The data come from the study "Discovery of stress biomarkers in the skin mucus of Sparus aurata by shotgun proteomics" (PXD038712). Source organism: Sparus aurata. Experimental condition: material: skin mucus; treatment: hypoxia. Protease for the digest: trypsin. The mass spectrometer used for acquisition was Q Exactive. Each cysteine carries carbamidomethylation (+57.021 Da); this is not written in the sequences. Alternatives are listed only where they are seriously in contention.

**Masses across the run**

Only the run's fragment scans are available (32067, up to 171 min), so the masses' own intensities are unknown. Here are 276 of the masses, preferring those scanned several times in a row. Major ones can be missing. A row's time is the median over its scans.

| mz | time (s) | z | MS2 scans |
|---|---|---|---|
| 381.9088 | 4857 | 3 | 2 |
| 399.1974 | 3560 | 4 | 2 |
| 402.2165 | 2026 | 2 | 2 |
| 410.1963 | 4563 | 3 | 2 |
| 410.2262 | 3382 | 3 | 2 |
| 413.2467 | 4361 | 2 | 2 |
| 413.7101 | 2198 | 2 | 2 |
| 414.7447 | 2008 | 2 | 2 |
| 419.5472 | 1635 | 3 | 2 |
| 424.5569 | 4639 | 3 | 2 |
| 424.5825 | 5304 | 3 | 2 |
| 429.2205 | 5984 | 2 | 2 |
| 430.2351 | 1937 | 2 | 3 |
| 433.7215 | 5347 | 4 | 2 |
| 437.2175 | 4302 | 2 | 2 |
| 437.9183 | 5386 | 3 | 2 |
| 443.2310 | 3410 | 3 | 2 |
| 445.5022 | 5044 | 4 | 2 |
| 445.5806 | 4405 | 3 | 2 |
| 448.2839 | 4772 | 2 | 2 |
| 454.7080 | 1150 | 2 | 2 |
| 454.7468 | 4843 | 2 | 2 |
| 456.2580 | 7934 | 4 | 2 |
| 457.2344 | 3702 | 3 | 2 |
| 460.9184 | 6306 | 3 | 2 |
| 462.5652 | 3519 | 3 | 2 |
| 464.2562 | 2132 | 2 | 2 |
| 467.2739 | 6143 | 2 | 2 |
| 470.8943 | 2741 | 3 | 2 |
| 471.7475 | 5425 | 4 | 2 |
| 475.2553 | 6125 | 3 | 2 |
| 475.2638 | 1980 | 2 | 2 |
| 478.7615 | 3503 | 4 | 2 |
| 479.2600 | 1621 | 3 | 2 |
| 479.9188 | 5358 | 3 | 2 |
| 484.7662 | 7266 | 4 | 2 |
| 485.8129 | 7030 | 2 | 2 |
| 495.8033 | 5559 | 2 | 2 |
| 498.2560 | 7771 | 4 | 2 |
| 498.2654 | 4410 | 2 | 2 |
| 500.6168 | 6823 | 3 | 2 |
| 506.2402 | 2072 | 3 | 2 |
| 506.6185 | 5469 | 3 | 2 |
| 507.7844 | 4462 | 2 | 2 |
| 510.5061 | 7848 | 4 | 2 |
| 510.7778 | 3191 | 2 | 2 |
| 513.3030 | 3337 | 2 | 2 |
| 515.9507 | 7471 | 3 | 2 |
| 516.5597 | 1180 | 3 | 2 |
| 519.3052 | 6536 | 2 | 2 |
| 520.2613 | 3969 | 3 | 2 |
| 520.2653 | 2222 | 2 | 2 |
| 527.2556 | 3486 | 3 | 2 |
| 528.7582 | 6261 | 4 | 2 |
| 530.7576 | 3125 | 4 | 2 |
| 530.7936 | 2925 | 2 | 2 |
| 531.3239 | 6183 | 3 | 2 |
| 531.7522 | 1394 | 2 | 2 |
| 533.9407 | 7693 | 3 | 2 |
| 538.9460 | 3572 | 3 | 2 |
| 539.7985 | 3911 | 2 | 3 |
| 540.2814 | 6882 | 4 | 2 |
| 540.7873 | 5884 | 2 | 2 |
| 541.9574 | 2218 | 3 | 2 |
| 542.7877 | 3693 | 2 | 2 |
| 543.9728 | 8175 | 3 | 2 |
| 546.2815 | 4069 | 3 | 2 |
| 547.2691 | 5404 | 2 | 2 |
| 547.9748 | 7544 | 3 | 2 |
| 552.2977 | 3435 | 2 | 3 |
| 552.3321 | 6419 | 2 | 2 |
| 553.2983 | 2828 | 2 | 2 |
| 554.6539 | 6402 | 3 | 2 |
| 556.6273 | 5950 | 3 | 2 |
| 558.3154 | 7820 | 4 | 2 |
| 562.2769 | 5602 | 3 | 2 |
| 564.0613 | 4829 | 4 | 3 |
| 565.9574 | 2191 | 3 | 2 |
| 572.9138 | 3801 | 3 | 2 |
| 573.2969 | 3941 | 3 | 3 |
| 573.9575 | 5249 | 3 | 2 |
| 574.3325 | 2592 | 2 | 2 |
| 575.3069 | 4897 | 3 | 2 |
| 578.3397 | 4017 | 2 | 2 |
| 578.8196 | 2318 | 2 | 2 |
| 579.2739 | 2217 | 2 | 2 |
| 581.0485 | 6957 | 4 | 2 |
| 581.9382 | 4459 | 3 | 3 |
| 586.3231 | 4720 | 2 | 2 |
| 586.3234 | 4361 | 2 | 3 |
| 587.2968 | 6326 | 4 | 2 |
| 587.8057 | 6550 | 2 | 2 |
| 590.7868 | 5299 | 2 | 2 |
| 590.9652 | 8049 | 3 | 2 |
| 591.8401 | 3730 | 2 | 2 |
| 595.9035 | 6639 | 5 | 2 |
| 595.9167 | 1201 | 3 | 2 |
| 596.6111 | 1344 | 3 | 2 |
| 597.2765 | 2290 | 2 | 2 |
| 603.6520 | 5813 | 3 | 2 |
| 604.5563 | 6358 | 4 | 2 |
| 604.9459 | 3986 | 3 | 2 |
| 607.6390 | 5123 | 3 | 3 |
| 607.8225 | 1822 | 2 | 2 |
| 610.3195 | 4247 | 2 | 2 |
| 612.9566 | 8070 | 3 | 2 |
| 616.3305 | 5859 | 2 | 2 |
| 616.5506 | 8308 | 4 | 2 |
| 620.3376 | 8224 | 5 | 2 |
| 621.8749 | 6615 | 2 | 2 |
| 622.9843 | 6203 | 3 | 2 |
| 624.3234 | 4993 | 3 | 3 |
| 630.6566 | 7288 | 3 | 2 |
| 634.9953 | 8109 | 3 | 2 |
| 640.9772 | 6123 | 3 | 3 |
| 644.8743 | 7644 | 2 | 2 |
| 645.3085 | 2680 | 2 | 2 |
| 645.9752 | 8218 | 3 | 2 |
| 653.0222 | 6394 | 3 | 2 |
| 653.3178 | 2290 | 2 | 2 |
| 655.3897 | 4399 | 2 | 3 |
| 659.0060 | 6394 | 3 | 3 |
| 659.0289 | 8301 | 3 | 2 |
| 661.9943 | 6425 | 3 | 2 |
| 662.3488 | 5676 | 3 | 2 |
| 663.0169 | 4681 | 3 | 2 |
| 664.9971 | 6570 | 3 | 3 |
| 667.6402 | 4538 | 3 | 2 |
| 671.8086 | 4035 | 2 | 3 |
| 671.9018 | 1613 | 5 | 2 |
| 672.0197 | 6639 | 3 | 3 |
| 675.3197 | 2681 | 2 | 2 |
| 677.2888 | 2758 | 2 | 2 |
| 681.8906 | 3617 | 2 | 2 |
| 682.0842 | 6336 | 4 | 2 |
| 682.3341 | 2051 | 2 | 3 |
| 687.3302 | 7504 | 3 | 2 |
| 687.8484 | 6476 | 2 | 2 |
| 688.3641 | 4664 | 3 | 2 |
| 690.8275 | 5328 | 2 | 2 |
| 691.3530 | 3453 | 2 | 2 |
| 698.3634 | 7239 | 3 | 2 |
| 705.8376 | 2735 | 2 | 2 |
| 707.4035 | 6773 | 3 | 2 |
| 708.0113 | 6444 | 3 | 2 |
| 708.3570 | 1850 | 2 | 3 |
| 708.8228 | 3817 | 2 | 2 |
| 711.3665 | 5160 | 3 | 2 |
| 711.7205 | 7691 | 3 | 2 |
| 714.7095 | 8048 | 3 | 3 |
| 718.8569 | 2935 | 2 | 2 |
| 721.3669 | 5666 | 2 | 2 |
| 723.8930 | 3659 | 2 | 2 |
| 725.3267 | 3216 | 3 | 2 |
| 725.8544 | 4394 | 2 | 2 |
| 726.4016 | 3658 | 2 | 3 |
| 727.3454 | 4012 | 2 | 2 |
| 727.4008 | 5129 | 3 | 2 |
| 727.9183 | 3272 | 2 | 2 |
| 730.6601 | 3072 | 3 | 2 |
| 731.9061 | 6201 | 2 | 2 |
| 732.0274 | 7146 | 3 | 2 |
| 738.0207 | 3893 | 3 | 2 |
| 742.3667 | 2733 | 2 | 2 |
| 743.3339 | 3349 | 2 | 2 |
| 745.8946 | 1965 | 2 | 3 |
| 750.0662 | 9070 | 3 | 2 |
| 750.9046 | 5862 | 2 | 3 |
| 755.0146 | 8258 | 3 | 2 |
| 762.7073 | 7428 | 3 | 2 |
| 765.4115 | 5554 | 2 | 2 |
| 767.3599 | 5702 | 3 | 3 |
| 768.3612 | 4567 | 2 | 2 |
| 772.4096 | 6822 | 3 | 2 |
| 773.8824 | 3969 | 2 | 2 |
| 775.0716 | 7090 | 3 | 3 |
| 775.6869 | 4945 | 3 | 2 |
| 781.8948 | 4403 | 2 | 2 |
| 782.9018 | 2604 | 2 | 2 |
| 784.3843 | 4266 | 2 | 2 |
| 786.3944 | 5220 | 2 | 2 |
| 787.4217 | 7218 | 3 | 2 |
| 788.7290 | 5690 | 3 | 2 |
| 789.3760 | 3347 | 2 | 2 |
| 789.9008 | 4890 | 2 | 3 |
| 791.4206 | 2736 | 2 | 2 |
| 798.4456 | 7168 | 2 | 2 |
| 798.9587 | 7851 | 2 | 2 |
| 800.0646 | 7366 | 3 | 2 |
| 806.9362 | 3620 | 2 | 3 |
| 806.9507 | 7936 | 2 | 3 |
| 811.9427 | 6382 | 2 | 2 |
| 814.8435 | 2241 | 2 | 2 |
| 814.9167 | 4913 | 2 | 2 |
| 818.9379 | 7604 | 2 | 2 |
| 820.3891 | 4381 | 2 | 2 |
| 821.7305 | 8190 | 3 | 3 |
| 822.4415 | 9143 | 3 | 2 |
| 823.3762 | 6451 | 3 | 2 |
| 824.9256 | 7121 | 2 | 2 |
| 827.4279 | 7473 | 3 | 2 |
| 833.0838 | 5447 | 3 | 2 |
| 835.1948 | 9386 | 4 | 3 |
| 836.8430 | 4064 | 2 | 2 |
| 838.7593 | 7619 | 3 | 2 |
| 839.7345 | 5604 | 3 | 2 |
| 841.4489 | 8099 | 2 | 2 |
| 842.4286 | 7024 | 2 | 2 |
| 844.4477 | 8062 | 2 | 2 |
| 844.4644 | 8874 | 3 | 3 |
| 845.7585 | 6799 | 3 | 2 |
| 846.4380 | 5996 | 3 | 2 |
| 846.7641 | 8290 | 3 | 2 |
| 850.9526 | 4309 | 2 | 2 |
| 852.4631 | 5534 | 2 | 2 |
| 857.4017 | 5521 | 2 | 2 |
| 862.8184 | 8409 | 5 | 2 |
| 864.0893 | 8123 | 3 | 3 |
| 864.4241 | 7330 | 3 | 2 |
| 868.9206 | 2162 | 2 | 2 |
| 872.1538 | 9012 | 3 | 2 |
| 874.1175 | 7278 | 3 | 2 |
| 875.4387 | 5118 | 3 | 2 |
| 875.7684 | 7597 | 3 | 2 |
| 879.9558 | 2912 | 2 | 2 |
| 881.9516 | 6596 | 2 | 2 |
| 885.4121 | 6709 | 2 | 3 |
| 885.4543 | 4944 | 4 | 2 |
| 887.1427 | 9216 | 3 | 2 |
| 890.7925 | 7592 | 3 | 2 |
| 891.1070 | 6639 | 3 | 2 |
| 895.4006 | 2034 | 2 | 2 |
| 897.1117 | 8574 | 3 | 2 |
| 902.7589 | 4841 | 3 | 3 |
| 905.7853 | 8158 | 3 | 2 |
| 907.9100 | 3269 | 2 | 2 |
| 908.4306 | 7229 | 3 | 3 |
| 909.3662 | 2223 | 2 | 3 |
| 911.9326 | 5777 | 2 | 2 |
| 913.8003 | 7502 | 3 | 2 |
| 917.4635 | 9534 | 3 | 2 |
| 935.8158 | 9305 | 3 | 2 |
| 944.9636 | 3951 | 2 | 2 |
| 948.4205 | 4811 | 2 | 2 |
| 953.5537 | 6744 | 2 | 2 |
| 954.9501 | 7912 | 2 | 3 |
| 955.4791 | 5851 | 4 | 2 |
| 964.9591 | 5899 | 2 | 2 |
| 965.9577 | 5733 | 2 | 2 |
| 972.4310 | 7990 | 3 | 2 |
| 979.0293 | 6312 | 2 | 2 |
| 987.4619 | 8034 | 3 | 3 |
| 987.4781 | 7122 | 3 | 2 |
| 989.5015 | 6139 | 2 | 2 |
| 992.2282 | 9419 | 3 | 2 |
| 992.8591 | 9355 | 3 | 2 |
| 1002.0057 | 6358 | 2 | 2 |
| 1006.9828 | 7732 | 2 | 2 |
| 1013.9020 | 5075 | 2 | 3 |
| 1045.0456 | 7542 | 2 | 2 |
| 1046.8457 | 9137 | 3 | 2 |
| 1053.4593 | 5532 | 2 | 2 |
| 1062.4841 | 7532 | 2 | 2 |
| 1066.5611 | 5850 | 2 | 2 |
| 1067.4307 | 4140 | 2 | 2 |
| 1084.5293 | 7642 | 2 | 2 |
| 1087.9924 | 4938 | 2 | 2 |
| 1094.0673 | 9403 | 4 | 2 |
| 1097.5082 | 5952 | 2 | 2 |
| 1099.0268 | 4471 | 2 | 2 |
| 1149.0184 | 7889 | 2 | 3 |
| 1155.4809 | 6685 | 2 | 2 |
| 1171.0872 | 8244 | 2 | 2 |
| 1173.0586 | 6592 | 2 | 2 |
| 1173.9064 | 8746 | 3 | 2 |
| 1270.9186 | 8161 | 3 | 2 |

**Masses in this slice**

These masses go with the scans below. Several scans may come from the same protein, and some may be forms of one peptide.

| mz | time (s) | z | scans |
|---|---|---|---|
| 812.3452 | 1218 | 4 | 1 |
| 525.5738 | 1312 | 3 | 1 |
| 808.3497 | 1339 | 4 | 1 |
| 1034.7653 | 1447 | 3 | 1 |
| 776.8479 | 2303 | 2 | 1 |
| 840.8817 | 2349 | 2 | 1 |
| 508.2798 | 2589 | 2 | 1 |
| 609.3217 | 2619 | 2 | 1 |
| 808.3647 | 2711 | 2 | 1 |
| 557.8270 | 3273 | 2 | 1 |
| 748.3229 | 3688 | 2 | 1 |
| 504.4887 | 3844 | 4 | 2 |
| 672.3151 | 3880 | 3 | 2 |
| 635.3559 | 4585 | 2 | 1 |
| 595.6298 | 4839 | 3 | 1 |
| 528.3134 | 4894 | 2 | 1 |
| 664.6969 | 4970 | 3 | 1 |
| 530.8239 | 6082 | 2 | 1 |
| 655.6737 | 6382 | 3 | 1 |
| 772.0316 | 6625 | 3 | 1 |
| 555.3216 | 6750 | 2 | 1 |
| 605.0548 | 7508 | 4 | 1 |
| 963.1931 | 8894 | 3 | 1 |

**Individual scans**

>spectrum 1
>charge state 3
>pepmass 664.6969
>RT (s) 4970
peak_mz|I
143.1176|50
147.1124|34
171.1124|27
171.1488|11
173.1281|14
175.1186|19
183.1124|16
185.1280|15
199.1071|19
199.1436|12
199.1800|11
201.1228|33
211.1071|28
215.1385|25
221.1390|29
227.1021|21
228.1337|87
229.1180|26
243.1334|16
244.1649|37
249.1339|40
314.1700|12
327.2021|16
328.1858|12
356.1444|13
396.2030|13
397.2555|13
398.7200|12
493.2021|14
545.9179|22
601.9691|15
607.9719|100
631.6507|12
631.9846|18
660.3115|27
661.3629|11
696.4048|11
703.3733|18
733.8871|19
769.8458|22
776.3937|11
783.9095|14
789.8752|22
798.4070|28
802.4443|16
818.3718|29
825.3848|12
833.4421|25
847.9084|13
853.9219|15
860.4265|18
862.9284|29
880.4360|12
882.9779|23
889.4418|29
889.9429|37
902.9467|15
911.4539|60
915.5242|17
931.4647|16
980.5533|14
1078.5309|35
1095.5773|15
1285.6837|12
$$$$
Potential peptides:
  VQVVEVDKDGNIDLAHLK | 90%
Source protein: Glycine cleavage system P protein (GLDC, A0A671UM37)
Matched peaks: y1 147.1124, b2-NH3 211.1071, b2 228.1337, b3 327.2021, internal-VVE 328.1858, y3 397.2555, y6 696.4048, y14^2 783.9095, y15^2 833.4421, y16^2 882.9779, y9 980.5533, y10 1095.5773

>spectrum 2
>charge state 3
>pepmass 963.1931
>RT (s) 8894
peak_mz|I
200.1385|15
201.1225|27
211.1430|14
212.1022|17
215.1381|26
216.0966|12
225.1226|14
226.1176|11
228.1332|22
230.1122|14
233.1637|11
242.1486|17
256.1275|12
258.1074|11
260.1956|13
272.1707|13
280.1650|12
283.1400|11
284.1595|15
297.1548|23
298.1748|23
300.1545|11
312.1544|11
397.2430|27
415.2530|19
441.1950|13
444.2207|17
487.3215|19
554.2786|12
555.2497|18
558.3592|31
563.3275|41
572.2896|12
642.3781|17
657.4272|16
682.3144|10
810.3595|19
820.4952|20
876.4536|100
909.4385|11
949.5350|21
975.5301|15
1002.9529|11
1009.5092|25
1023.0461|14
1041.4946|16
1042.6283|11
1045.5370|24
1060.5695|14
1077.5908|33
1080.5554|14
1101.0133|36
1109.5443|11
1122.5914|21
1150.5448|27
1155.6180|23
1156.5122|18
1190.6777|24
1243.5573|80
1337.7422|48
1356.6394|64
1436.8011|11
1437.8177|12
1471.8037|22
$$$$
Potential peptides:
  ITTVLNPASPTNNQVFIQEYVANLLK | 99%
Source protein: Exportin-1 (XPO1, A0A671VQ77)
Matched peaks: b2 215.1381, internal-PAS 256.1275, y2 260.1956, internal-NPA 283.1400, b3-H2O 298.1748, b4-H2O 397.2430, b4 415.2530, y4 487.3215, internal-PTNNQ 555.2497, y5 558.3592, b6 642.3781, y6 657.4272, y7 820.4952, y8 949.5350, y9-NH3 1060.5695, y9 1077.5908, y10 1190.6777, y11 1337.7422, y12 1436.8011

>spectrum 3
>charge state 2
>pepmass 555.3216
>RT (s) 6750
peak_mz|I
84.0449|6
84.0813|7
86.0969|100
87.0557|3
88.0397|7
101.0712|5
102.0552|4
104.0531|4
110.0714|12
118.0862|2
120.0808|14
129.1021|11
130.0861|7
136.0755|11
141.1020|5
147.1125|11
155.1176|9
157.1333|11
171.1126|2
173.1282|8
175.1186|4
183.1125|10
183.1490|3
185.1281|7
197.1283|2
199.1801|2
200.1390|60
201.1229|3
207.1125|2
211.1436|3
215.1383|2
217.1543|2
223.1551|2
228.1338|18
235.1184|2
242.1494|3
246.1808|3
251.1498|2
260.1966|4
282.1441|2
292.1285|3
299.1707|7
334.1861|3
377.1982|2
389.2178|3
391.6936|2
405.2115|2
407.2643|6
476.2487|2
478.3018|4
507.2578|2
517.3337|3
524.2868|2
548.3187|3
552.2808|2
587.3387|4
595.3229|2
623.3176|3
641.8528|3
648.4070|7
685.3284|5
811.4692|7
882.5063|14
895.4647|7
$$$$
Potential peptides:
  NIAYGLAFIK | 99%
Source protein: DNA repair protein XRCC1 (xrcc1, A0A671Y943)
Matched peaks: K-NH3 immonium 84.0813, L/I immonium 86.0969, a1 87.0557, F immonium 120.0808, y1-H2O 129.1021, y1-NH3 130.0861, Y immonium 136.0755, y1 147.1125, internal-IA-CO 157.1333, internal-GL 171.1126, internal-IA 185.1281, a2 200.1390, b2 228.1338, internal-GLA 242.1494, y2 260.1966, b3-NH3 282.1441, internal-AYG 292.1285, b3 299.1707, internal-GLAF 389.2178, internal-IAYG 405.2115, y3 407.2643, y4 478.3018, y6 648.4070, y7 811.4692, y8 882.5063

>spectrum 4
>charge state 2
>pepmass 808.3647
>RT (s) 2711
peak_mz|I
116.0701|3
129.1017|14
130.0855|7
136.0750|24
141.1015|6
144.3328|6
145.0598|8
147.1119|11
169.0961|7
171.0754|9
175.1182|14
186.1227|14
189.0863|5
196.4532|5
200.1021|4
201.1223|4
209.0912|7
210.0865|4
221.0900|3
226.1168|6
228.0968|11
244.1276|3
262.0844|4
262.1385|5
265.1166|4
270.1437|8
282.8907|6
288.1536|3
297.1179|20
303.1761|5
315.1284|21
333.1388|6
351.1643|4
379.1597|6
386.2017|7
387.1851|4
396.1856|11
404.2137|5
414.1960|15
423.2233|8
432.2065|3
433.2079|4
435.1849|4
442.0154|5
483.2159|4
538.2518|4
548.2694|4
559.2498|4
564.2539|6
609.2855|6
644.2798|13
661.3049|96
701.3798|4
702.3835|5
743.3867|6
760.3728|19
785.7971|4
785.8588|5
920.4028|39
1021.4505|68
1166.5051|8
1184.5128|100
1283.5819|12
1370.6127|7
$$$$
Potential peptides:
  GSTSVYTCVPCTQR | 99%
Source protein: beta-N-acetylhexosaminidase (HEXD, A0A671XI02)
Matched peaks: Y immonium 136.0750, b2 145.0598, internal-ST-H2O 171.0754, y1 175.1182, internal-ST 189.0863, b3-H2O 228.0968, internal-TC 262.0844, internal-YT 265.1166, internal-TSV-H2O 270.1437, internal-TSV 288.1536, y2 303.1761, b4-H2O 315.1284, b4 333.1388, a5 404.2137, b5-H2O 414.1960, b5 432.2065, y4 564.2539, y5-NH3 644.2798, y5 661.3049, y6 760.3728, y7 920.4028, y8 1021.4505, y9-H2O 1166.5051, y9 1184.5128, y10 1283.5819, y11 1370.6127

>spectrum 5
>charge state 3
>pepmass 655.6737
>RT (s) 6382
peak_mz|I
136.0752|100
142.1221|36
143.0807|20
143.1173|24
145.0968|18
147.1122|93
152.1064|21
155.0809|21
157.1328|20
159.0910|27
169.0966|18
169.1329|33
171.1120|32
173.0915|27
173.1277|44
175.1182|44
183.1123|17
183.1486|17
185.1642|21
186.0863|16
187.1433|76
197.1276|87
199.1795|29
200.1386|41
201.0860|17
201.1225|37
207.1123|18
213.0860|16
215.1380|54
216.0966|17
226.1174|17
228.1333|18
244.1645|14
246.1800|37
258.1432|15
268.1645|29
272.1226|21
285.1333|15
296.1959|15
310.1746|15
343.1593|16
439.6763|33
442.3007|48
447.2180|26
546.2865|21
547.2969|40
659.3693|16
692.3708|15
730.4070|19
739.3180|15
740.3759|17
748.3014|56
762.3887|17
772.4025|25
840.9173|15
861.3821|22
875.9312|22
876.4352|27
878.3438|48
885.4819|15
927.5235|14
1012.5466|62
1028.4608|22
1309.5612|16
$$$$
Potential peptides:
  LTAAEAMQHPYFYPVVK | 90%
Source protein: non-specific serine/threonine protein kinase (CSNK2A2, A0A671X2K3)
Matched peaks: Y immonium 136.0752, y1 147.1122, y3^2 173.1277, a2 187.1433, b2-H2O 197.1276, b2 215.1380, y2 246.1800, b3-H2O 268.1645, internal-AAE 272.1226, internal-PVV 296.1959, internal-AAEA 343.1593, y4 442.3007, y12^2 740.3759, y15^2 875.9312, y15^2 iso1 876.4352, y8 1012.5466

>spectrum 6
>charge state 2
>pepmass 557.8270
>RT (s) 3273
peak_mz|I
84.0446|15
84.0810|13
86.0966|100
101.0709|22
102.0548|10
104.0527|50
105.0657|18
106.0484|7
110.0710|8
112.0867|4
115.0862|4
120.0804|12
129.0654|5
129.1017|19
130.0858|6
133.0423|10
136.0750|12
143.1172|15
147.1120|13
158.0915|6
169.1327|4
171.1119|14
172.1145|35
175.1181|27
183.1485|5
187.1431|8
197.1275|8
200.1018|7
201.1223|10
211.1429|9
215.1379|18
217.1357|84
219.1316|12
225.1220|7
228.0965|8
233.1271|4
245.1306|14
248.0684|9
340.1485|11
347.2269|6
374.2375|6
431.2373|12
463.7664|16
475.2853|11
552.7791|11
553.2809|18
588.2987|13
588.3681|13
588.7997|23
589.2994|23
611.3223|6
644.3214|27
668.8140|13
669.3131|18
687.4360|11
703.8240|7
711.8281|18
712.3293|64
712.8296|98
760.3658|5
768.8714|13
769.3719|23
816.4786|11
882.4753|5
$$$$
Potential peptides:
  VAQEVLTNLK | 99%
Source protein: a variant or close relative of Exportin-1 (XPO1, A0A671VQ77)
Matched peaks: E-H2O immonium 84.0446, K-NH3 immonium 84.0810, L/I immonium 86.0966, Q immonium 101.0709, E immonium 102.0548, y1-H2O 129.1017, y1-NH3 130.0858, a2 143.1172, y1 147.1120, b2 171.1119, y3 374.2375, y8-H2O^2 463.7664, y4 475.2853, y5 588.3681, y6 687.4360, y7 816.4786

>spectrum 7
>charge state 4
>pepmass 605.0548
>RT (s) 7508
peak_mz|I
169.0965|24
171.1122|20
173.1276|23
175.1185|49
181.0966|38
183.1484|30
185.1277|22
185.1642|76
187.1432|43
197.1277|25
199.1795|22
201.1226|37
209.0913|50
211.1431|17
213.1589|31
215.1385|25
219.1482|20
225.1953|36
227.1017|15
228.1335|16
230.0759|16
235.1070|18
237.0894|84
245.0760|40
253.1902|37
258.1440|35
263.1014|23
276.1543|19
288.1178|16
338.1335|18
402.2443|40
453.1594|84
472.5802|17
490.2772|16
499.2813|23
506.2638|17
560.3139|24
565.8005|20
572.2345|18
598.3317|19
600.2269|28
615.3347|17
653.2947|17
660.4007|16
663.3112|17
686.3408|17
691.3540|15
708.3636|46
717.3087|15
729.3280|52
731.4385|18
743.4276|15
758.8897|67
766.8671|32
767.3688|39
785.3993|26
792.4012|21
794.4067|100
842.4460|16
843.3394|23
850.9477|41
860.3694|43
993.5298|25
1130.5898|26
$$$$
Potential peptides:
  EPEDFVIATGEVHSVREFVEK | 90%
Source protein: GDP-mannose 4,6 dehydratase (GMDS, A0A671VVN5)
Matched peaks: b2-H2O 209.0913, b2 227.1017, y2-H2O 258.1440, y2 276.1543, internal-TGE 288.1178, b3-H2O 338.1335, b4-H2O 453.1594, y12^3 472.5802, y13^3 506.2638, y9^2 565.8005, b5-H2O 600.2269, y10^2 615.3347, y12^2 708.3636, b6 717.3087, y13^2 758.8897, y14-H2O^2 785.3993, y14^2 794.4067, y15-NH3^2 842.4460, y15^2 850.9477, y8 993.5298, y9 1130.5898

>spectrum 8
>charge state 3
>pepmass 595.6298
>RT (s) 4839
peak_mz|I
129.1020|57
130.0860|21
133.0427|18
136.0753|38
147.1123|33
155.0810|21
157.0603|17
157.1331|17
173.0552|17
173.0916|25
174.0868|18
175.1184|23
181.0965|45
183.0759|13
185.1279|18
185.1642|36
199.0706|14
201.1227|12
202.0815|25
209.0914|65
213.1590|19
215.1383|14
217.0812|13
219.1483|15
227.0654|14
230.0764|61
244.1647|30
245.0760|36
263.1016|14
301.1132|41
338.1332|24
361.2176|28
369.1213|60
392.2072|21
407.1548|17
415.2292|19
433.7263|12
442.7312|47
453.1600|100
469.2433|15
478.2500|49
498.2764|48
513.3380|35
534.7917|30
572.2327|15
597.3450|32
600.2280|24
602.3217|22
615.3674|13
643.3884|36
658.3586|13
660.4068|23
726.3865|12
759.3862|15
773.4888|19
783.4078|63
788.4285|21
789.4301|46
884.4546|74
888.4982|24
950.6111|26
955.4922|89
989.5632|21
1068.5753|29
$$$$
Against scan 7, the neutral mass is about 632.32 Da lighter. Moved by the same mass, divided by the ion's charge: scan 7's y9 to 498.2764 (y4 here), y12^2 to 392.2072 (y7^2 here), y13^2 to 442.7312 (y8^2 here), y14^2 to 478.2500 (y9^2 here), y15^2 to 534.7917 (y10^2 here).
Potential peptides:
  EPEDFVIATGEVHSVR | 99%
Source protein: GDP-mannose 4,6 dehydratase (GMDS, A0A671VVN5)
Matched peaks: internal-AT-H2O 155.0810, internal-IA-CO 157.1331, internal-AT 173.0916, y1 175.1184, internal-IA 185.1279, internal-VI-CO 185.1642, b2-H2O 209.0914, internal-VI 213.1590, internal-ED-CO 217.0812, internal-ED-H2O 227.0654, internal-ED 245.0760, internal-DF 263.1016, b3-H2O 338.1332, y3 361.2176, y7^2 392.2072, y8-H2O^2 433.7263, y8^2 442.7312, b4-H2O 453.1600, y9-H2O^2 469.2433, y9^2 478.2500, y4 498.2764, y10^2 534.7917, y5 597.3450, b5-H2O 600.2280, y6 726.3865, y7 783.4078, y8 884.4546, y9 955.4922, y10 1068.5753

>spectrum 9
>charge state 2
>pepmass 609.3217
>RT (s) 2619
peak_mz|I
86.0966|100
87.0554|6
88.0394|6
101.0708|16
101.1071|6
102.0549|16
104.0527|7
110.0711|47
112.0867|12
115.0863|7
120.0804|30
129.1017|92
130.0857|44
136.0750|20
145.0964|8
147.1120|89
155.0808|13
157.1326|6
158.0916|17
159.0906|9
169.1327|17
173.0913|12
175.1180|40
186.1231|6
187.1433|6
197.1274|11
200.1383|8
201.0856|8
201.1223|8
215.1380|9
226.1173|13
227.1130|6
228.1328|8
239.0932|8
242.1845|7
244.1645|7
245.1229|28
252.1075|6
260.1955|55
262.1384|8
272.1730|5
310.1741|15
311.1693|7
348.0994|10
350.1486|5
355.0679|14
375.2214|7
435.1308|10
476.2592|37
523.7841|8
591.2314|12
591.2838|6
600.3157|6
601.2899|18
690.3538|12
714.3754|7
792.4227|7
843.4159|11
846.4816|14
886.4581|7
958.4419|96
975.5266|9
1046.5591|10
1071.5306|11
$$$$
Potential peptides:
  LTRDDIEDLK | 99%
Source protein: tRNA (adenine(58)-N(1))-methyltransferase non-catalytic subunit TRM6 (TRMT6, A0A671U5F9)
Matched peaks: L/I immonium 86.0966, D immonium 88.0394, K immonium 101.1071, E immonium 102.0549, R-NH3 immonium 112.0867, y1-H2O 129.1017, y1-NH3 130.0857, y1 147.1120, a2 187.1433, b2-H2O 197.1274, b2 215.1380, y2-H2O 242.1845, y2 260.1955, y3 375.2214, parent-H2O^2 600.3157, b5 601.2899, b6 714.3754, b7 843.4159, b8 958.4419, b9 1071.5306

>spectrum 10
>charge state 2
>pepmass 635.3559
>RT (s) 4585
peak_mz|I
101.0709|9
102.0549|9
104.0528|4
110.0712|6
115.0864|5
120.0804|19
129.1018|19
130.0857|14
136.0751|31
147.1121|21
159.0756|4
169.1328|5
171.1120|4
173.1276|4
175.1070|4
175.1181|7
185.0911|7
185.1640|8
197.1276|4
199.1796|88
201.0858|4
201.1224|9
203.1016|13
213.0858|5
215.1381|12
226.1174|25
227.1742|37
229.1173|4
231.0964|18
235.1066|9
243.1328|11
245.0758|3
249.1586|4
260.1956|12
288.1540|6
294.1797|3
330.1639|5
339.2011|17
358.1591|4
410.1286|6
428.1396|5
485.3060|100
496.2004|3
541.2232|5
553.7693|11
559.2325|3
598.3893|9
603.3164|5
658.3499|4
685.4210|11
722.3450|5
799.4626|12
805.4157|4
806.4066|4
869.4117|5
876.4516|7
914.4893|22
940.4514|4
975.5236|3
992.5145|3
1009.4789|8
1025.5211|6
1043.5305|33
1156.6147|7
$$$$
Potential peptides:
  ILEDNSLPQIK | 99%
Source protein: Pyruvate dehydrogenase E1 component subunit beta (PDHB, A0A671XX00)
Matched peaks: Q immonium 101.0709, E immonium 102.0549, y1-H2O 129.1018, y1-NH3 130.0857, y1 147.1121, internal-SL-CO 173.1276, a2 199.1796, internal-SL 201.1224, internal-LE-CO 215.1381, internal-PQ 226.1174, b2 227.1742, internal-LE 243.1328, internal-ED 245.0758, y2 260.1956, internal-LPQ 339.2011, internal-LED 358.1591, y4 485.3060, y5 598.3893, y6 685.4210, y7 799.4626, y8 914.4893, y9-H2O 1025.5211, y9 1043.5305, y10 1156.6147

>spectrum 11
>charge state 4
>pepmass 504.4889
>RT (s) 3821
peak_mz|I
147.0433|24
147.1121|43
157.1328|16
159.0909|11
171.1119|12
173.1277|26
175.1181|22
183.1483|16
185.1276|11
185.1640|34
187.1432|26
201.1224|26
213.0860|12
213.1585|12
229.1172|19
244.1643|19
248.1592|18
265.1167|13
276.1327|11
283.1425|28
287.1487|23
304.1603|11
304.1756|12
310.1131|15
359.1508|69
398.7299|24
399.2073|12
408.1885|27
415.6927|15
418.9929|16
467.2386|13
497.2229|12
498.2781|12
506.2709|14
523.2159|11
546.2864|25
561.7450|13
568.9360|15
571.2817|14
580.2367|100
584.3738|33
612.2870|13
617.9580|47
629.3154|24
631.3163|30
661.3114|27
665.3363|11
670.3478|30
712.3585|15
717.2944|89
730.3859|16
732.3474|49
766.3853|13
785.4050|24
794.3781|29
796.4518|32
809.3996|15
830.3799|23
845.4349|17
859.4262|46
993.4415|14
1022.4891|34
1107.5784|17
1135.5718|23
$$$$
Potential peptides:
  YFRPTEVEYLHGDCTK | 99%
Source protein: GDP-mannose 4,6 dehydratase (GMDS, A0A671VVN5)
Matched peaks: y1 147.1121, internal-EV-CO 201.1224, internal-EV 229.1172, y2 248.1592, a2 283.1425, internal-FR 304.1756, internal-HGD 310.1131, y6^2 359.1508, y3 408.1885, y7^2 415.6927, b3 467.2386, y8^2 497.2229, y4 523.2159, y9^2 561.7450, y14^3 568.9360, y5 580.2367, y15^3 617.9580, b5 665.3363, y6 717.2944, a6 766.3853, b6 794.3781, y7 830.3799, y8 993.4415, b8 1022.4891

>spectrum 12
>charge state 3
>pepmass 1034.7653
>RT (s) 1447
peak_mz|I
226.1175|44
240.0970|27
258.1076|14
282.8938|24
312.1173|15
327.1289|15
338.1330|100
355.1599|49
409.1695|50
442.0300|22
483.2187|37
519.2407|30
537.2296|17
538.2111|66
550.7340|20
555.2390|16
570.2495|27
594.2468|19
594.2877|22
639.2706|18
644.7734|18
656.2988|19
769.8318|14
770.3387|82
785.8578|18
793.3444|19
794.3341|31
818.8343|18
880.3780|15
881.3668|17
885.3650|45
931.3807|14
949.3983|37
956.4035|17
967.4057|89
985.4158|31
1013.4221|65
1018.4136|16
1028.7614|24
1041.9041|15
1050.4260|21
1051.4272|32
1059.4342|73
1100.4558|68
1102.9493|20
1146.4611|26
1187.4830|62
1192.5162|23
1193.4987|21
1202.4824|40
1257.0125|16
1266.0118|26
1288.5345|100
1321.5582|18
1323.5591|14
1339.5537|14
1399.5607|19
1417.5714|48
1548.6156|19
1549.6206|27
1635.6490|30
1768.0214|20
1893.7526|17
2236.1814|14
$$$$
Potential peptides:
  QPEAEQQSSPQEQSMETSSGADGGHDQEK | 99%
Source protein: tRNA (adenine(58)-N(1))-methyltransferase non-catalytic subunit TRM6 (TRMT6, A0A671U5F9)
Matched peaks: b2 226.1175, internal-EQ-H2O 240.0970, internal-EQ 258.1076, b3-NH3 338.1330, b3 355.1599, b4-NH3 409.1695, internal-PQEQ 483.2187, y4 519.2407, b5-H2O 537.2296, b5-NH3 538.2111, y11^2 550.7340, b5 555.2390, internal-PQEQS 570.2495, y12^2 594.2468, y5-NH3 639.2706, y13^2 644.7734, y5 656.2988, y7 770.3387, b7-H2O 793.3444, b7-NH3 794.3341, b8-H2O 880.3780, b8-NH3 881.3668, y8 885.3650, y9 956.4035, b9-H2O 967.4057, b9 985.4158, y10 1013.4221, parent-H2O^3 1028.7614, y20-H2O^2 1050.4260, y20^2 1059.4342, y11 1100.4558, y21^2 1102.9493, y22^2 1146.4611, y12 1187.4830, b11-H2O 1192.5162, b11-NH3 1193.4987, y24-NH3^2 1266.0118, y13 1288.5345, b12-H2O 1321.5582, y14-H2O 1399.5607, y14 1417.5714, y15 1548.6156, y15 iso1 1549.6206, y16 1635.6490

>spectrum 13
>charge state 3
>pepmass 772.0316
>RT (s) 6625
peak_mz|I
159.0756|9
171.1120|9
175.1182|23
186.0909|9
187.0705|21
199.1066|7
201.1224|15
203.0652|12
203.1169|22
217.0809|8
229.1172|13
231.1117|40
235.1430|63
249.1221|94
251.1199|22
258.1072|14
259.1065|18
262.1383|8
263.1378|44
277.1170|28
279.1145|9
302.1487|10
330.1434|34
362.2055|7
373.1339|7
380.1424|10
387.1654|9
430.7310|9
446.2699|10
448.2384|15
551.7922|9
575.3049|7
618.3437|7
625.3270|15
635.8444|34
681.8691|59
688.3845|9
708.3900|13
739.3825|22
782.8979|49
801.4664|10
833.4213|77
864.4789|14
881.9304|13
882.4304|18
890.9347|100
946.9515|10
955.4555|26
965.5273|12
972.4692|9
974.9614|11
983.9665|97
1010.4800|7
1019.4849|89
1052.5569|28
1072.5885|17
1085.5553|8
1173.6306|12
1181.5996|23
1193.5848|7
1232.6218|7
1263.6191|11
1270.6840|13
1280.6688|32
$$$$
Potential peptides:
  EFAGEDTSDLFLEEREASLR | 99%
Source protein: Exportin-1 (XPO1, A0A671VQ77)
Matched peaks: internal-AS 159.0756, y1 175.1182, internal-GE 187.0705, internal-SL 201.1224, internal-SD 203.0652, internal-DT 217.0809, internal-DL 229.1172, a2 249.1221, internal-AGE 258.1072, b2-H2O 259.1065, b2 277.1170, b3-H2O 330.1434, internal-AGED 373.1339, b4-H2O 387.1654, y7^2 430.7310, y4 446.2699, y9^2 551.7922, y10^2 625.3270, y11^2 681.8691, y12^2 739.3825, y13^2 782.8979, y14^2 833.4213, y15-H2O^2 881.9304, y15-H2O^2 iso1 882.4304, y15^2 890.9347, y16^2 955.4555, y8-NH3 972.4692, y17-H2O^2 974.9614, y17^2 983.9665, y18-H2O^2 1010.4800, y18^2 1019.4849, y9-NH3 1085.5553, y10-NH3 1232.6218
Probably co-isolated: YVVESTGVFLSVDK [z=2] - y2 262.1383, b2 263.1378, b3 362.2055, y4 448.2384, y6 708.3900, y8 864.4789, y9 965.5273, y10 1052.5569, y11 1181.5996, y12 1280.6688

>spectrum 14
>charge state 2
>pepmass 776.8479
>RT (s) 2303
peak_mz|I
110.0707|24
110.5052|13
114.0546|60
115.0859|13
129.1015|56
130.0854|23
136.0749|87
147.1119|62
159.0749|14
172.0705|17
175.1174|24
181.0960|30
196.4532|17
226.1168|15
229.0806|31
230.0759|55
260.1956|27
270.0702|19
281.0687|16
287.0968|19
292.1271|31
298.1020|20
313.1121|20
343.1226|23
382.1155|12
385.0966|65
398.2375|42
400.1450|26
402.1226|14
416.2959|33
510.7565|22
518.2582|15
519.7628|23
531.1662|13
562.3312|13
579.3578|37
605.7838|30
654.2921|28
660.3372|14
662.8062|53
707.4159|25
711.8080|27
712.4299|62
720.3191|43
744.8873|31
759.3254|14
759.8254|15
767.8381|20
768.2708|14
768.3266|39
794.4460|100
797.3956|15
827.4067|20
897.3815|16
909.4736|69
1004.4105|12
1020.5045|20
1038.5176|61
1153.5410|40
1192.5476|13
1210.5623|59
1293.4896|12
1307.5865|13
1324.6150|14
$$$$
Potential peptides:
  (ac)-ADNGDEDSQYRIK | 99%
Source protein: tRNA (adenine(58)-N(1))-methyltransferase non-catalytic subunit TRM6 (TRMT6, A0A671U5F9)
Matched peaks: b1 114.0546, y1-H2O 129.1015, y1-NH3 130.0854, Y immonium 136.0749, y1 147.1119, internal-NG 172.0705, b2 229.0806, internal-DN 230.0759, y2 260.1956, internal-DNG 287.0968, internal-QY 292.1271, b3 343.1226, b4 400.1450, internal-DNGD 402.1226, y3 416.2959, y8-H2O^2 510.7565, y8^2 519.7628, y4-NH3 562.3312, y4 579.3578, y10^2 605.7838, y11-NH3^2 654.2921, y11^2 662.8062, y5 707.4159, y12-NH3^2 711.8080, y12^2 720.3191, parent-H2O^2 767.8381, parent-NH3^2 768.3266, y6 794.4460, y7 909.4736, y8-H2O 1020.5045, y8 1038.5176, y9 1153.5410, y10-H2O 1192.5476, y10 1210.5623, b11 1293.4896, y11-NH3 1307.5865, y11 1324.6150

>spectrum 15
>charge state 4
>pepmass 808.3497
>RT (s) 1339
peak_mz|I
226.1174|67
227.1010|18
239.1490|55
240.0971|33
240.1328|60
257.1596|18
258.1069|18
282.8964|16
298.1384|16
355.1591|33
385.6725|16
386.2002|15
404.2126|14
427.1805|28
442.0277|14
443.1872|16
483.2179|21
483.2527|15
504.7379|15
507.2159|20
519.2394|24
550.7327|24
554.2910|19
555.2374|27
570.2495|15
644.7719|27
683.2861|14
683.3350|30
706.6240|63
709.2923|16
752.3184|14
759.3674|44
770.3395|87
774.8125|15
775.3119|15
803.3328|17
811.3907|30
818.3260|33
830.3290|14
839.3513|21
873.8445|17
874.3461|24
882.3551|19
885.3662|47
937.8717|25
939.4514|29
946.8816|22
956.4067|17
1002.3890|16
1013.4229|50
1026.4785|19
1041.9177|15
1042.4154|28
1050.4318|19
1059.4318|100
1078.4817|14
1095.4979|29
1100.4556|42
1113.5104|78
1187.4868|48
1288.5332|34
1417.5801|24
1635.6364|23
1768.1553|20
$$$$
Compared with scan 12, this peptide measures about 128.10 Da heavier. Shared peaks include scan 12's y11, y11^2, y12, y13, y13^2, y14, y16 and y20^2. Moved by the same mass: that scan's b3 to 483.2527 (b4 here), b5 to 683.3350 (b6 here), b9 to 1113.5104 (b10 here).
Potential peptides:
  KQPEAEQQSSPQEQSMETSSGADGGHDQEK | 99%
Source protein: tRNA (adenine(58)-N(1))-methyltransferase non-catalytic subunit TRM6 (TRMT6, A0A671U5F9)
Matched peaks: internal-QP 226.1174, internal-PE 227.1010, b2-H2O 239.1490, internal-EQ-H2O 240.0971, b2-NH3 240.1328, b2 257.1596, internal-EQ 258.1069, internal-PEA 298.1384, internal-QPE 355.1591, y7^2 385.6725, y3-H2O 386.2002, y3 404.2126, internal-PEAE 427.1805, y8^2 443.1872, internal-PQEQ 483.2179, b4 483.2527, b9-H2O^2 504.7379, y10^2 507.2159, y4 519.2394, y11^2 550.7327, b5 554.2910, internal-PEAEQ 555.2374, internal-PQEQS 570.2495, y13^2 644.7719, b6 683.3350, y20^3 706.6240, y14^2 709.2923, y7 770.3395, y15^2 774.8125, y15^2 iso1 775.3119, b7 811.3907, y16^2 818.3260, y17-NH3^2 873.8445, y17-NH3^2 iso1 874.3461, y17^2 882.3551, y8 885.3662, y18-H2O^2 937.8717, b8 939.4514, y18^2 946.8816, y9 956.4067, y19-NH3^2 1002.3890, y10 1013.4229, b9 1026.4785, y20-H2O^2 1050.4318, y20^2 1059.4318, b10-H2O 1095.4979, y11 1100.4556, b10 1113.5104, y12 1187.4868, y13 1288.5332, y14 1417.5801, y16 1635.6364

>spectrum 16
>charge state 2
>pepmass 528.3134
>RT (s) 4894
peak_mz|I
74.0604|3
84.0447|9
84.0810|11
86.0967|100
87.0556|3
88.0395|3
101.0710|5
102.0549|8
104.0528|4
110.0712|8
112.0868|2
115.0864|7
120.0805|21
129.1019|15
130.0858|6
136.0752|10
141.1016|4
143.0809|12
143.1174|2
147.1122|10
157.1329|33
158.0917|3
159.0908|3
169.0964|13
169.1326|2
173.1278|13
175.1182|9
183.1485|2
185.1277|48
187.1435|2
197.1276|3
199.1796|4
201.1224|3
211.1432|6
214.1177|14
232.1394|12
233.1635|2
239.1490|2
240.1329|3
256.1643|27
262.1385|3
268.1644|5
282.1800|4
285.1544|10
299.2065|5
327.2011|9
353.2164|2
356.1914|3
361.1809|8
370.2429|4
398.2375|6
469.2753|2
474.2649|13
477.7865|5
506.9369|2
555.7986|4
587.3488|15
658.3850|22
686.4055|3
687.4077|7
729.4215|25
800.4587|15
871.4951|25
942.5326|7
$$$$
Potential peptides:
  LAAAAALLEGR | 99%
Source protein: tRNA (adenine(58)-N(1))-methyltransferase non-catalytic subunit TRM6 (TRMT6, A0A671U5F9)
Matched peaks: E-H2O immonium 84.0447, L/I immonium 86.0967, E immonium 102.0549, R-NH3 immonium 112.0868, internal-AA-CO 115.0864, internal-AA 143.0809, a2 157.1329, y1-NH3 158.0917, y1 175.1182, b2 185.1277, internal-AAA 214.1177, y2 232.1394, b3 256.1643, internal-AAAA 285.1544, a4 299.2065, b4 327.2011, y3 361.1809, a5 370.2429, b5 398.2375, b6 469.2753, y4 474.2649, y5 587.3488, y6 658.3850, y7 729.4215, y8 800.4587, y9 871.4951, y10 942.5326

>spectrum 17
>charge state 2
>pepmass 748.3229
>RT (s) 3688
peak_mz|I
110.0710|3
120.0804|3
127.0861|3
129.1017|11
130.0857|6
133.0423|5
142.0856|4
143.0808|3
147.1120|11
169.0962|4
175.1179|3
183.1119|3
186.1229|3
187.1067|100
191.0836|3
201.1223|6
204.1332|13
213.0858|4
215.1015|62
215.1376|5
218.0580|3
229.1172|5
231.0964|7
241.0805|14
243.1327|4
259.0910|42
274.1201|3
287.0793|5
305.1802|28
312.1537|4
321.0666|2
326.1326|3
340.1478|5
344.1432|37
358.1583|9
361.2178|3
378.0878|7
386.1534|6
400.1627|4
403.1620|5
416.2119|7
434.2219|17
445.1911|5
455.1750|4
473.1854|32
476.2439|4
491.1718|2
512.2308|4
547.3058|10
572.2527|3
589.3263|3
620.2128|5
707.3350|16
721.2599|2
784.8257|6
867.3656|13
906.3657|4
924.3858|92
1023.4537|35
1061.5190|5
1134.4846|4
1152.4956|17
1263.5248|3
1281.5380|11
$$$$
Potential peptides:
  DVEEVGCCLETGK | 99%
Source protein: GDP-mannose 4,6 dehydratase (GMDS, A0A671VVN5)
Matched peaks: y1-H2O 129.1017, y1-NH3 130.0857, C(cam) immonium 133.0423, y1 147.1120, y2-H2O 186.1229, a2 187.1067, internal-VE-CO 201.1223, y2 204.1332, internal-ET-H2O 213.0858, b2 215.1015, internal-LE-CO 215.1376, internal-GC 218.0580, internal-VE 229.1172, internal-ET 231.0964, internal-EE-H2O 241.0805, internal-LE 243.1327, internal-EE 259.0910, internal-CL 274.1201, y3 305.1802, internal-CC 321.0666, b3-H2O 326.1326, internal-VEE-H2O 340.1478, b3 344.1432, internal-VEE 358.1583, internal-GCC 378.0878, internal-CLE 403.1620, y4-H2O 416.2119, y4 434.2219, a4 445.1911, b4-H2O 455.1750, b4 473.1854, internal-GCCL 491.1718, y9^2 512.2308, y5 547.3058, b5 572.2527, y6 707.3350, y7 867.3656, y8 924.3858, y9 1023.4537, y10-H2O 1134.4846, y10 1152.4956, y11-H2O 1263.5248, y11 1281.5380

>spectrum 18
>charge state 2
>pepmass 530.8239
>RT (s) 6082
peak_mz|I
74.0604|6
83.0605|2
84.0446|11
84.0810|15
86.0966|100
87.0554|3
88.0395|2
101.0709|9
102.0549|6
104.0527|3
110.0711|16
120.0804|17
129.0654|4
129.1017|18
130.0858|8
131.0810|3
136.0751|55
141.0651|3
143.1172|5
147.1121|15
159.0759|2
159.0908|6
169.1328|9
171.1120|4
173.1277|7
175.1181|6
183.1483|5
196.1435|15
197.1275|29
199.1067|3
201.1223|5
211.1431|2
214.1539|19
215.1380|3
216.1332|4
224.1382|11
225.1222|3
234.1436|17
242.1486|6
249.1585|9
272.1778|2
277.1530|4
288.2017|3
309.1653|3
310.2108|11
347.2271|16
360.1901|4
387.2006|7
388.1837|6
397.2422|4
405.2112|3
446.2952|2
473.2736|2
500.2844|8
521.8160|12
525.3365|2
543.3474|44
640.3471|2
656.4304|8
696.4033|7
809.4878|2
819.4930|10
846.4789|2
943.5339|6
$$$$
Potential peptides:
  QLYLPVLSK | 99%
Source protein: Exportin-1 (XPO1, A0A671VQ77)
Matched peaks: Q-NH3 immonium 84.0446, K-NH3 immonium 84.0810, L/I immonium 86.0966, a1 101.0709, y1-H2O 129.1017, y1-NH3 130.0858, Y immonium 136.0751, y1 147.1121, internal-PV-CO 169.1328, internal-LS-CO 173.1277, internal-LP-CO 183.1483, internal-PV 197.1275, internal-LS 201.1223, internal-LP 211.1431, a2 214.1539, y4-NH3^2 215.1380, y2-H2O 216.1332, b2-H2O 224.1382, b2-NH3 225.1222, y2 234.1436, b2 242.1486, internal-LY-CO 249.1585, y5^2 272.1778, internal-LY 277.1530, internal-LPV 310.2108, y3 347.2271, b3-H2O 387.2006, b3-NH3 388.1837, internal-PVLS 397.2422, b3 405.2112, y4 446.2952, internal-YLPV 473.2736, b4-H2O 500.2844, parent-H2O^2 521.8160, y5-H2O 525.3365, y5 543.3474, y6 656.4304, b6-H2O 696.4033, b7-H2O 809.4878, y7 819.4930

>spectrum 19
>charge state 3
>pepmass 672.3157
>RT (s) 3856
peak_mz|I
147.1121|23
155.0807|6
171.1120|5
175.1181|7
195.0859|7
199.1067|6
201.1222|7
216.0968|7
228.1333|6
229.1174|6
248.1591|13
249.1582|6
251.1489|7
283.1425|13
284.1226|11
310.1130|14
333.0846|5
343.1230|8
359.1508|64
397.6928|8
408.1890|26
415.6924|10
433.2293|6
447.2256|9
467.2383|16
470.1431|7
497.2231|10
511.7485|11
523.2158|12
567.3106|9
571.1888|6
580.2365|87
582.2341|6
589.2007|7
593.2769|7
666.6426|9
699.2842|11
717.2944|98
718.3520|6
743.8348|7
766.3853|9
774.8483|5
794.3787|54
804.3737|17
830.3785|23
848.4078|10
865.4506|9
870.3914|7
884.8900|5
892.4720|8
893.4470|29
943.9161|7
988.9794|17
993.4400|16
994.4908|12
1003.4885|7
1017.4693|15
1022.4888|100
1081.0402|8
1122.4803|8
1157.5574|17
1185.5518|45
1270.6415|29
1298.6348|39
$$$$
The same neutral mass as scan 11, at another charge. The peaks in common include that scan's y4, y5, y6, y6^2, y7, y7^2, y8 and y8^2.
Potential peptides:
  YFRPTEVEYLHGDCTK | 99%
Source protein: GDP-mannose 4,6 dehydratase (GMDS, A0A671VVN5)
Matched peaks: y1 147.1121, internal-PT-CO 171.1120, internal-HG 195.0859, internal-PT 199.1067, internal-EV-CO 201.1222, internal-EV 229.1174, y2 248.1591, internal-LH 251.1489, a2 283.1425, internal-HGD 310.1130, internal-GDC 333.0846, y6^2 359.1508, b6^2 397.6928, y3 408.1890, y7^2 415.6924, b7^2 447.2256, b3 467.2383, internal-HGDC 470.1431, y8^2 497.2231, b8^2 511.7485, y4 523.2158, y5 580.2365, b9^2 593.2769, parent-NH3^3 666.6426, y6-H2O 699.2842, y6 717.2944, b11^2 718.3520, a6 766.3853, y13^2 774.8483, b6 794.3787, b13^2 804.3737, y7 830.3785, a7 865.4506, b7 893.4470, y8 993.4400, a8 994.4908, b8 1022.4888, y9 1122.4803, a9 1157.5574, b9 1185.5518, a10 1270.6415, b10 1298.6348

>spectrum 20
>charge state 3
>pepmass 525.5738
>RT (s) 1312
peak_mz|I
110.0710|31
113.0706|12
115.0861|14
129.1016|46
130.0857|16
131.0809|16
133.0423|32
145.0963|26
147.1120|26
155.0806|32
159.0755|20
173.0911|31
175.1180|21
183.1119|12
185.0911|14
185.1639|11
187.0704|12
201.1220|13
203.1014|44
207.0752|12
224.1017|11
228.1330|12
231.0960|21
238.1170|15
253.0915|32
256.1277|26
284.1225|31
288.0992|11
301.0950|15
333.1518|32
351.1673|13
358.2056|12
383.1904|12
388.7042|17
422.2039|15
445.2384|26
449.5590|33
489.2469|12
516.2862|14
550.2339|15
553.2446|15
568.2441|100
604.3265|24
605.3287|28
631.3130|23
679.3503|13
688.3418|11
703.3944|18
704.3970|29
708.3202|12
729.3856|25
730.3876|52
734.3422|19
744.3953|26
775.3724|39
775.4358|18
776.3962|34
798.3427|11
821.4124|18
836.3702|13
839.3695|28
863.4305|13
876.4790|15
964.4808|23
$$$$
Potential peptides:
  SAHGTNPASAQMAGM(ox)K | 98%
Source protein: Glycine cleavage system P protein (GLDC, A0A671UM37)
Matched peaks: H immonium 110.0710, y1-H2O 129.1016, y1-NH3 130.0857, a2 131.0809, y1 147.1120, b2 159.0755, internal-PAS-H2O 238.1170, internal-PAS 256.1277, b7^2 333.1518, y3 351.1673, y4-CH4SO 358.2056, y4 422.2039, y5-CH4SO 489.2469, b6-H2O 550.2339, y5 553.2446, b6 568.2441, y7-CH4SO 688.3418, y8-CH4SO 775.3724, y8 839.3695

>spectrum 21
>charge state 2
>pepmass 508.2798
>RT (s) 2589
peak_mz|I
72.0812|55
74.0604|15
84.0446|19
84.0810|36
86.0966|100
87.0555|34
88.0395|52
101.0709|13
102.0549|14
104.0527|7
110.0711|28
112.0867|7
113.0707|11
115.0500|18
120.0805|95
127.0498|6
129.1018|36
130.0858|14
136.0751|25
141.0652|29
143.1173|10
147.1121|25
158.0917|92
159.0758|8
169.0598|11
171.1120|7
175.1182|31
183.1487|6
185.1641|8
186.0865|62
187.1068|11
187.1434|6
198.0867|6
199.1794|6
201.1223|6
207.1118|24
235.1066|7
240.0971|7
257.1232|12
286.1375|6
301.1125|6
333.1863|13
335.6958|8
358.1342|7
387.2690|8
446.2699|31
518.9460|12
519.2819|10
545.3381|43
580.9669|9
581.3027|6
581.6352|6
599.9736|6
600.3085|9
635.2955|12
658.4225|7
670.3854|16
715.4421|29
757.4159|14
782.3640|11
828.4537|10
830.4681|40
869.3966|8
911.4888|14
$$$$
Potential peptides:
  NADGLVIASR | 99%
Source protein: tRNA (adenine(58)-N(1))-methyltransferase non-catalytic subunit TRM6 (TRMT6, A0A671U5F9)
Matched peaks: V immonium 72.0812, L/I immonium 86.0966, a1 87.0555, D immonium 88.0395, R-NH3 immonium 112.0867, internal-AS-H2O 141.0652, internal-GL-CO 143.1173, a2 158.0917, internal-AS 159.0758, b2-NH3 169.0598, internal-GL 171.1120, y1 175.1182, b2 186.0865, internal-DGL 286.1375, b3 301.1125, y3 333.1863, b4 358.1342, y4 446.2699, y5 545.3381, y6 658.4225, y7 715.4421, y8 830.4681

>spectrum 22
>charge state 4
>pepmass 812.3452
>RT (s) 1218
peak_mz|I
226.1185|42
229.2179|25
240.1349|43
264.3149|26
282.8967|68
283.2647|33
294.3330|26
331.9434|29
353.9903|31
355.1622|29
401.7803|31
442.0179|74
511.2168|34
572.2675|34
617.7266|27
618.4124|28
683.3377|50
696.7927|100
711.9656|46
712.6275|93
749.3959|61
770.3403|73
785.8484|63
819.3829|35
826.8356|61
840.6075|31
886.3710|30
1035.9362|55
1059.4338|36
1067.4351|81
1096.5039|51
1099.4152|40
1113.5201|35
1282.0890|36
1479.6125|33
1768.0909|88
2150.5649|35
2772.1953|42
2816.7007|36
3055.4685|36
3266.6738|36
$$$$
Compared with scan 15, the neutral mass is about 15.98 Da heavier. Shared peaks include that scan's b6, b10 and y7. Moved by the same mass, divided by the ion's charge: that scan's y20^2 to 1067.4351, y20^3 to 711.9656.
Potential peptides:
  KQPEAEQQSSPQEQSM(ox)ETSSGADGGHDQEK | 60%
  something else | 40%
Source protein: tRNA (adenine(58)-N(1))-methyltransferase non-catalytic subunit TRM6 (TRMT6, A0A671U5F9), if the peptide is right
Matched peaks: b2-NH3 240.1349, internal-QPE 355.1622, b6 683.3377, y20^3 711.9656, y7 770.3403, y20^2 1067.4351, b10-NH3 1096.5039, b10 1113.5201

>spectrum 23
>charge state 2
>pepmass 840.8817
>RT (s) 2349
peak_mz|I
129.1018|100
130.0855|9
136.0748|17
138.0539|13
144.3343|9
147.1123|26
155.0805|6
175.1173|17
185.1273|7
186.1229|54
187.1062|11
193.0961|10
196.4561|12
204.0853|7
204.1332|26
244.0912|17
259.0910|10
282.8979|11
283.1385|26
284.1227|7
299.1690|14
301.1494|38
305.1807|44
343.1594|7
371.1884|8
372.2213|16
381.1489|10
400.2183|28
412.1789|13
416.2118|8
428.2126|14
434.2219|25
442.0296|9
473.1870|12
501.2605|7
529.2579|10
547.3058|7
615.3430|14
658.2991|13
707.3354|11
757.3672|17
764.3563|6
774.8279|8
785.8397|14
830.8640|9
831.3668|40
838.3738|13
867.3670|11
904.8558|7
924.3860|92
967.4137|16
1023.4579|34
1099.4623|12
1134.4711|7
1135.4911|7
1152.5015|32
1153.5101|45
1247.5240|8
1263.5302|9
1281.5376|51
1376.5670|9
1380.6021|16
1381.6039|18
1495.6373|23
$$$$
Against scan 17, the neutral mass is about 185.12 Da heavier. Recurring here: scan 17's y4, y5, y6, y7, y8, y9, y10 and y11. Shifted by that mass: scan 17's b2 to 400.2183 (b4 here), b3 to 529.2579 (b5 here), b4 to 658.2991 (b6 here), b5 to 757.3672 (b7 here).
Potential peptides:
  GKDVEEVGCCLETGK | 99%
Source protein: GDP-mannose 4,6 dehydratase (GMDS, A0A671VVN5)
Matched peaks: y1-H2O 129.1018, y1-NH3 130.0855, y1 147.1123, b2 186.1229, y2-NH3 187.1062, y2 204.1332, internal-EE 259.0910, b3-H2O 283.1385, b3-NH3 284.1227, b3 301.1494, y3 305.1807, a4 372.2213, b4 400.2183, y4-H2O 416.2118, y4 434.2219, internal-DVEE 473.1870, a5 501.2605, b5 529.2579, y5 547.3058, b6 658.2991, y6 707.3354, b7 757.3672, y7 867.3670, y8 924.3860, y9 1023.4579, y10 1152.5015, y10 iso1 1153.5101, b11 1247.5240, y11-H2O 1263.5302, y11 1281.5376, b12 1376.5670, y12 1380.6021, y12 iso1 1381.6039, y13 1495.6373

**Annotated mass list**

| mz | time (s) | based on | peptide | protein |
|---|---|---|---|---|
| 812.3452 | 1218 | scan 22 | KQPEAEQQSSPQEQSM(ox)ETSSGADGGHDQEK (uncertain) | TRMT6, if the peptide is right |
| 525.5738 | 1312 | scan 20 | SAHGTNPASAQMAGM(ox)K | GLDC |
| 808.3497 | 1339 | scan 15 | KQPEAEQQSSPQEQSMETSSGADGGHDQEK | TRMT6 |
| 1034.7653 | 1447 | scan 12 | QPEAEQQSSPQEQSMETSSGADGGHDQEK | TRMT6 |
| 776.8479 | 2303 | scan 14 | (ac)-ADNGDEDSQYRIK | TRMT6 |
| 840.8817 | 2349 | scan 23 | GKDVEEVGCCLETGK | GMDS |
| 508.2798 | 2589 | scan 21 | NADGLVIASR | TRMT6 |
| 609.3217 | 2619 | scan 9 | LTRDDIEDLK | TRMT6 |
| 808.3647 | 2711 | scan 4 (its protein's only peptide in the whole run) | GSTSVYTCVPCTQR | HEXD (rests on one peptide) |
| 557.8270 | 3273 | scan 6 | VAQEVLTNLK | a variant or close relative of XPO1 |
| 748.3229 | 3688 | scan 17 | DVEEVGCCLETGK | GMDS |
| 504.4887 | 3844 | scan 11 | YFRPTEVEYLHGDCTK | GMDS |
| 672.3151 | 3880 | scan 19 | YFRPTEVEYLHGDCTK | GMDS |
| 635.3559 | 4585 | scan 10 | ILEDNSLPQIK | PDHB |
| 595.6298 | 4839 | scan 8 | EPEDFVIATGEVHSVR | GMDS |
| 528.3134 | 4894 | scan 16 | LAAAAALLEGR | TRMT6 |
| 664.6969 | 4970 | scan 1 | VQVVEVDKDGNIDLAHLK | GLDC |
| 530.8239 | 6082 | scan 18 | QLYLPVLSK | XPO1 |
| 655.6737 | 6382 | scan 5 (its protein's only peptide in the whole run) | LTAAEAMQHPYFYPVVK | CSNK2A2 (rests on one peptide) |
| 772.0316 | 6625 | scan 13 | EFAGEDTSDLFLEEREASLR | XPO1 |
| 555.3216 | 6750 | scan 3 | NIAYGLAFIK | xrcc1 |
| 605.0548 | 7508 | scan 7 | EPEDFVIATGEVHSVREFVEK | GMDS |
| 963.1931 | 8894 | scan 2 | ITTVLNPASPTNNQVFIQEYVANLLK | XPO1 |

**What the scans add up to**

- Scans 1 and 20: 2 peptides of Glycine cleavage system P protein (GLDC, A0A671UM37). These scans cover residues 648-681 of its 1018 residues.
- Scans 2, 6, 13 and 18: 4 peptides of Exportin-1 (XPO1, A0A671VQ77) or of its close relatives.
- Scans 7, 8, 11, 17, 19 and 23: 5 peptides of GDP-mannose 4,6 dehydratase (GMDS, A0A671VVN5). These scans cover residues 265-285, 298-312 and 321-336 of its 370 residues.
- Scans 9, 12, 14, 15, 16 and 21: 6 peptides of tRNA (adenine(58)-N(1))-methyltransferase non-catalytic subunit TRM6 (TRMT6, A0A671U5F9). These scans cover residues 2-14, 99-108, 286-315 and 340-360 of its 470 residues. Scan 22 may belong here too.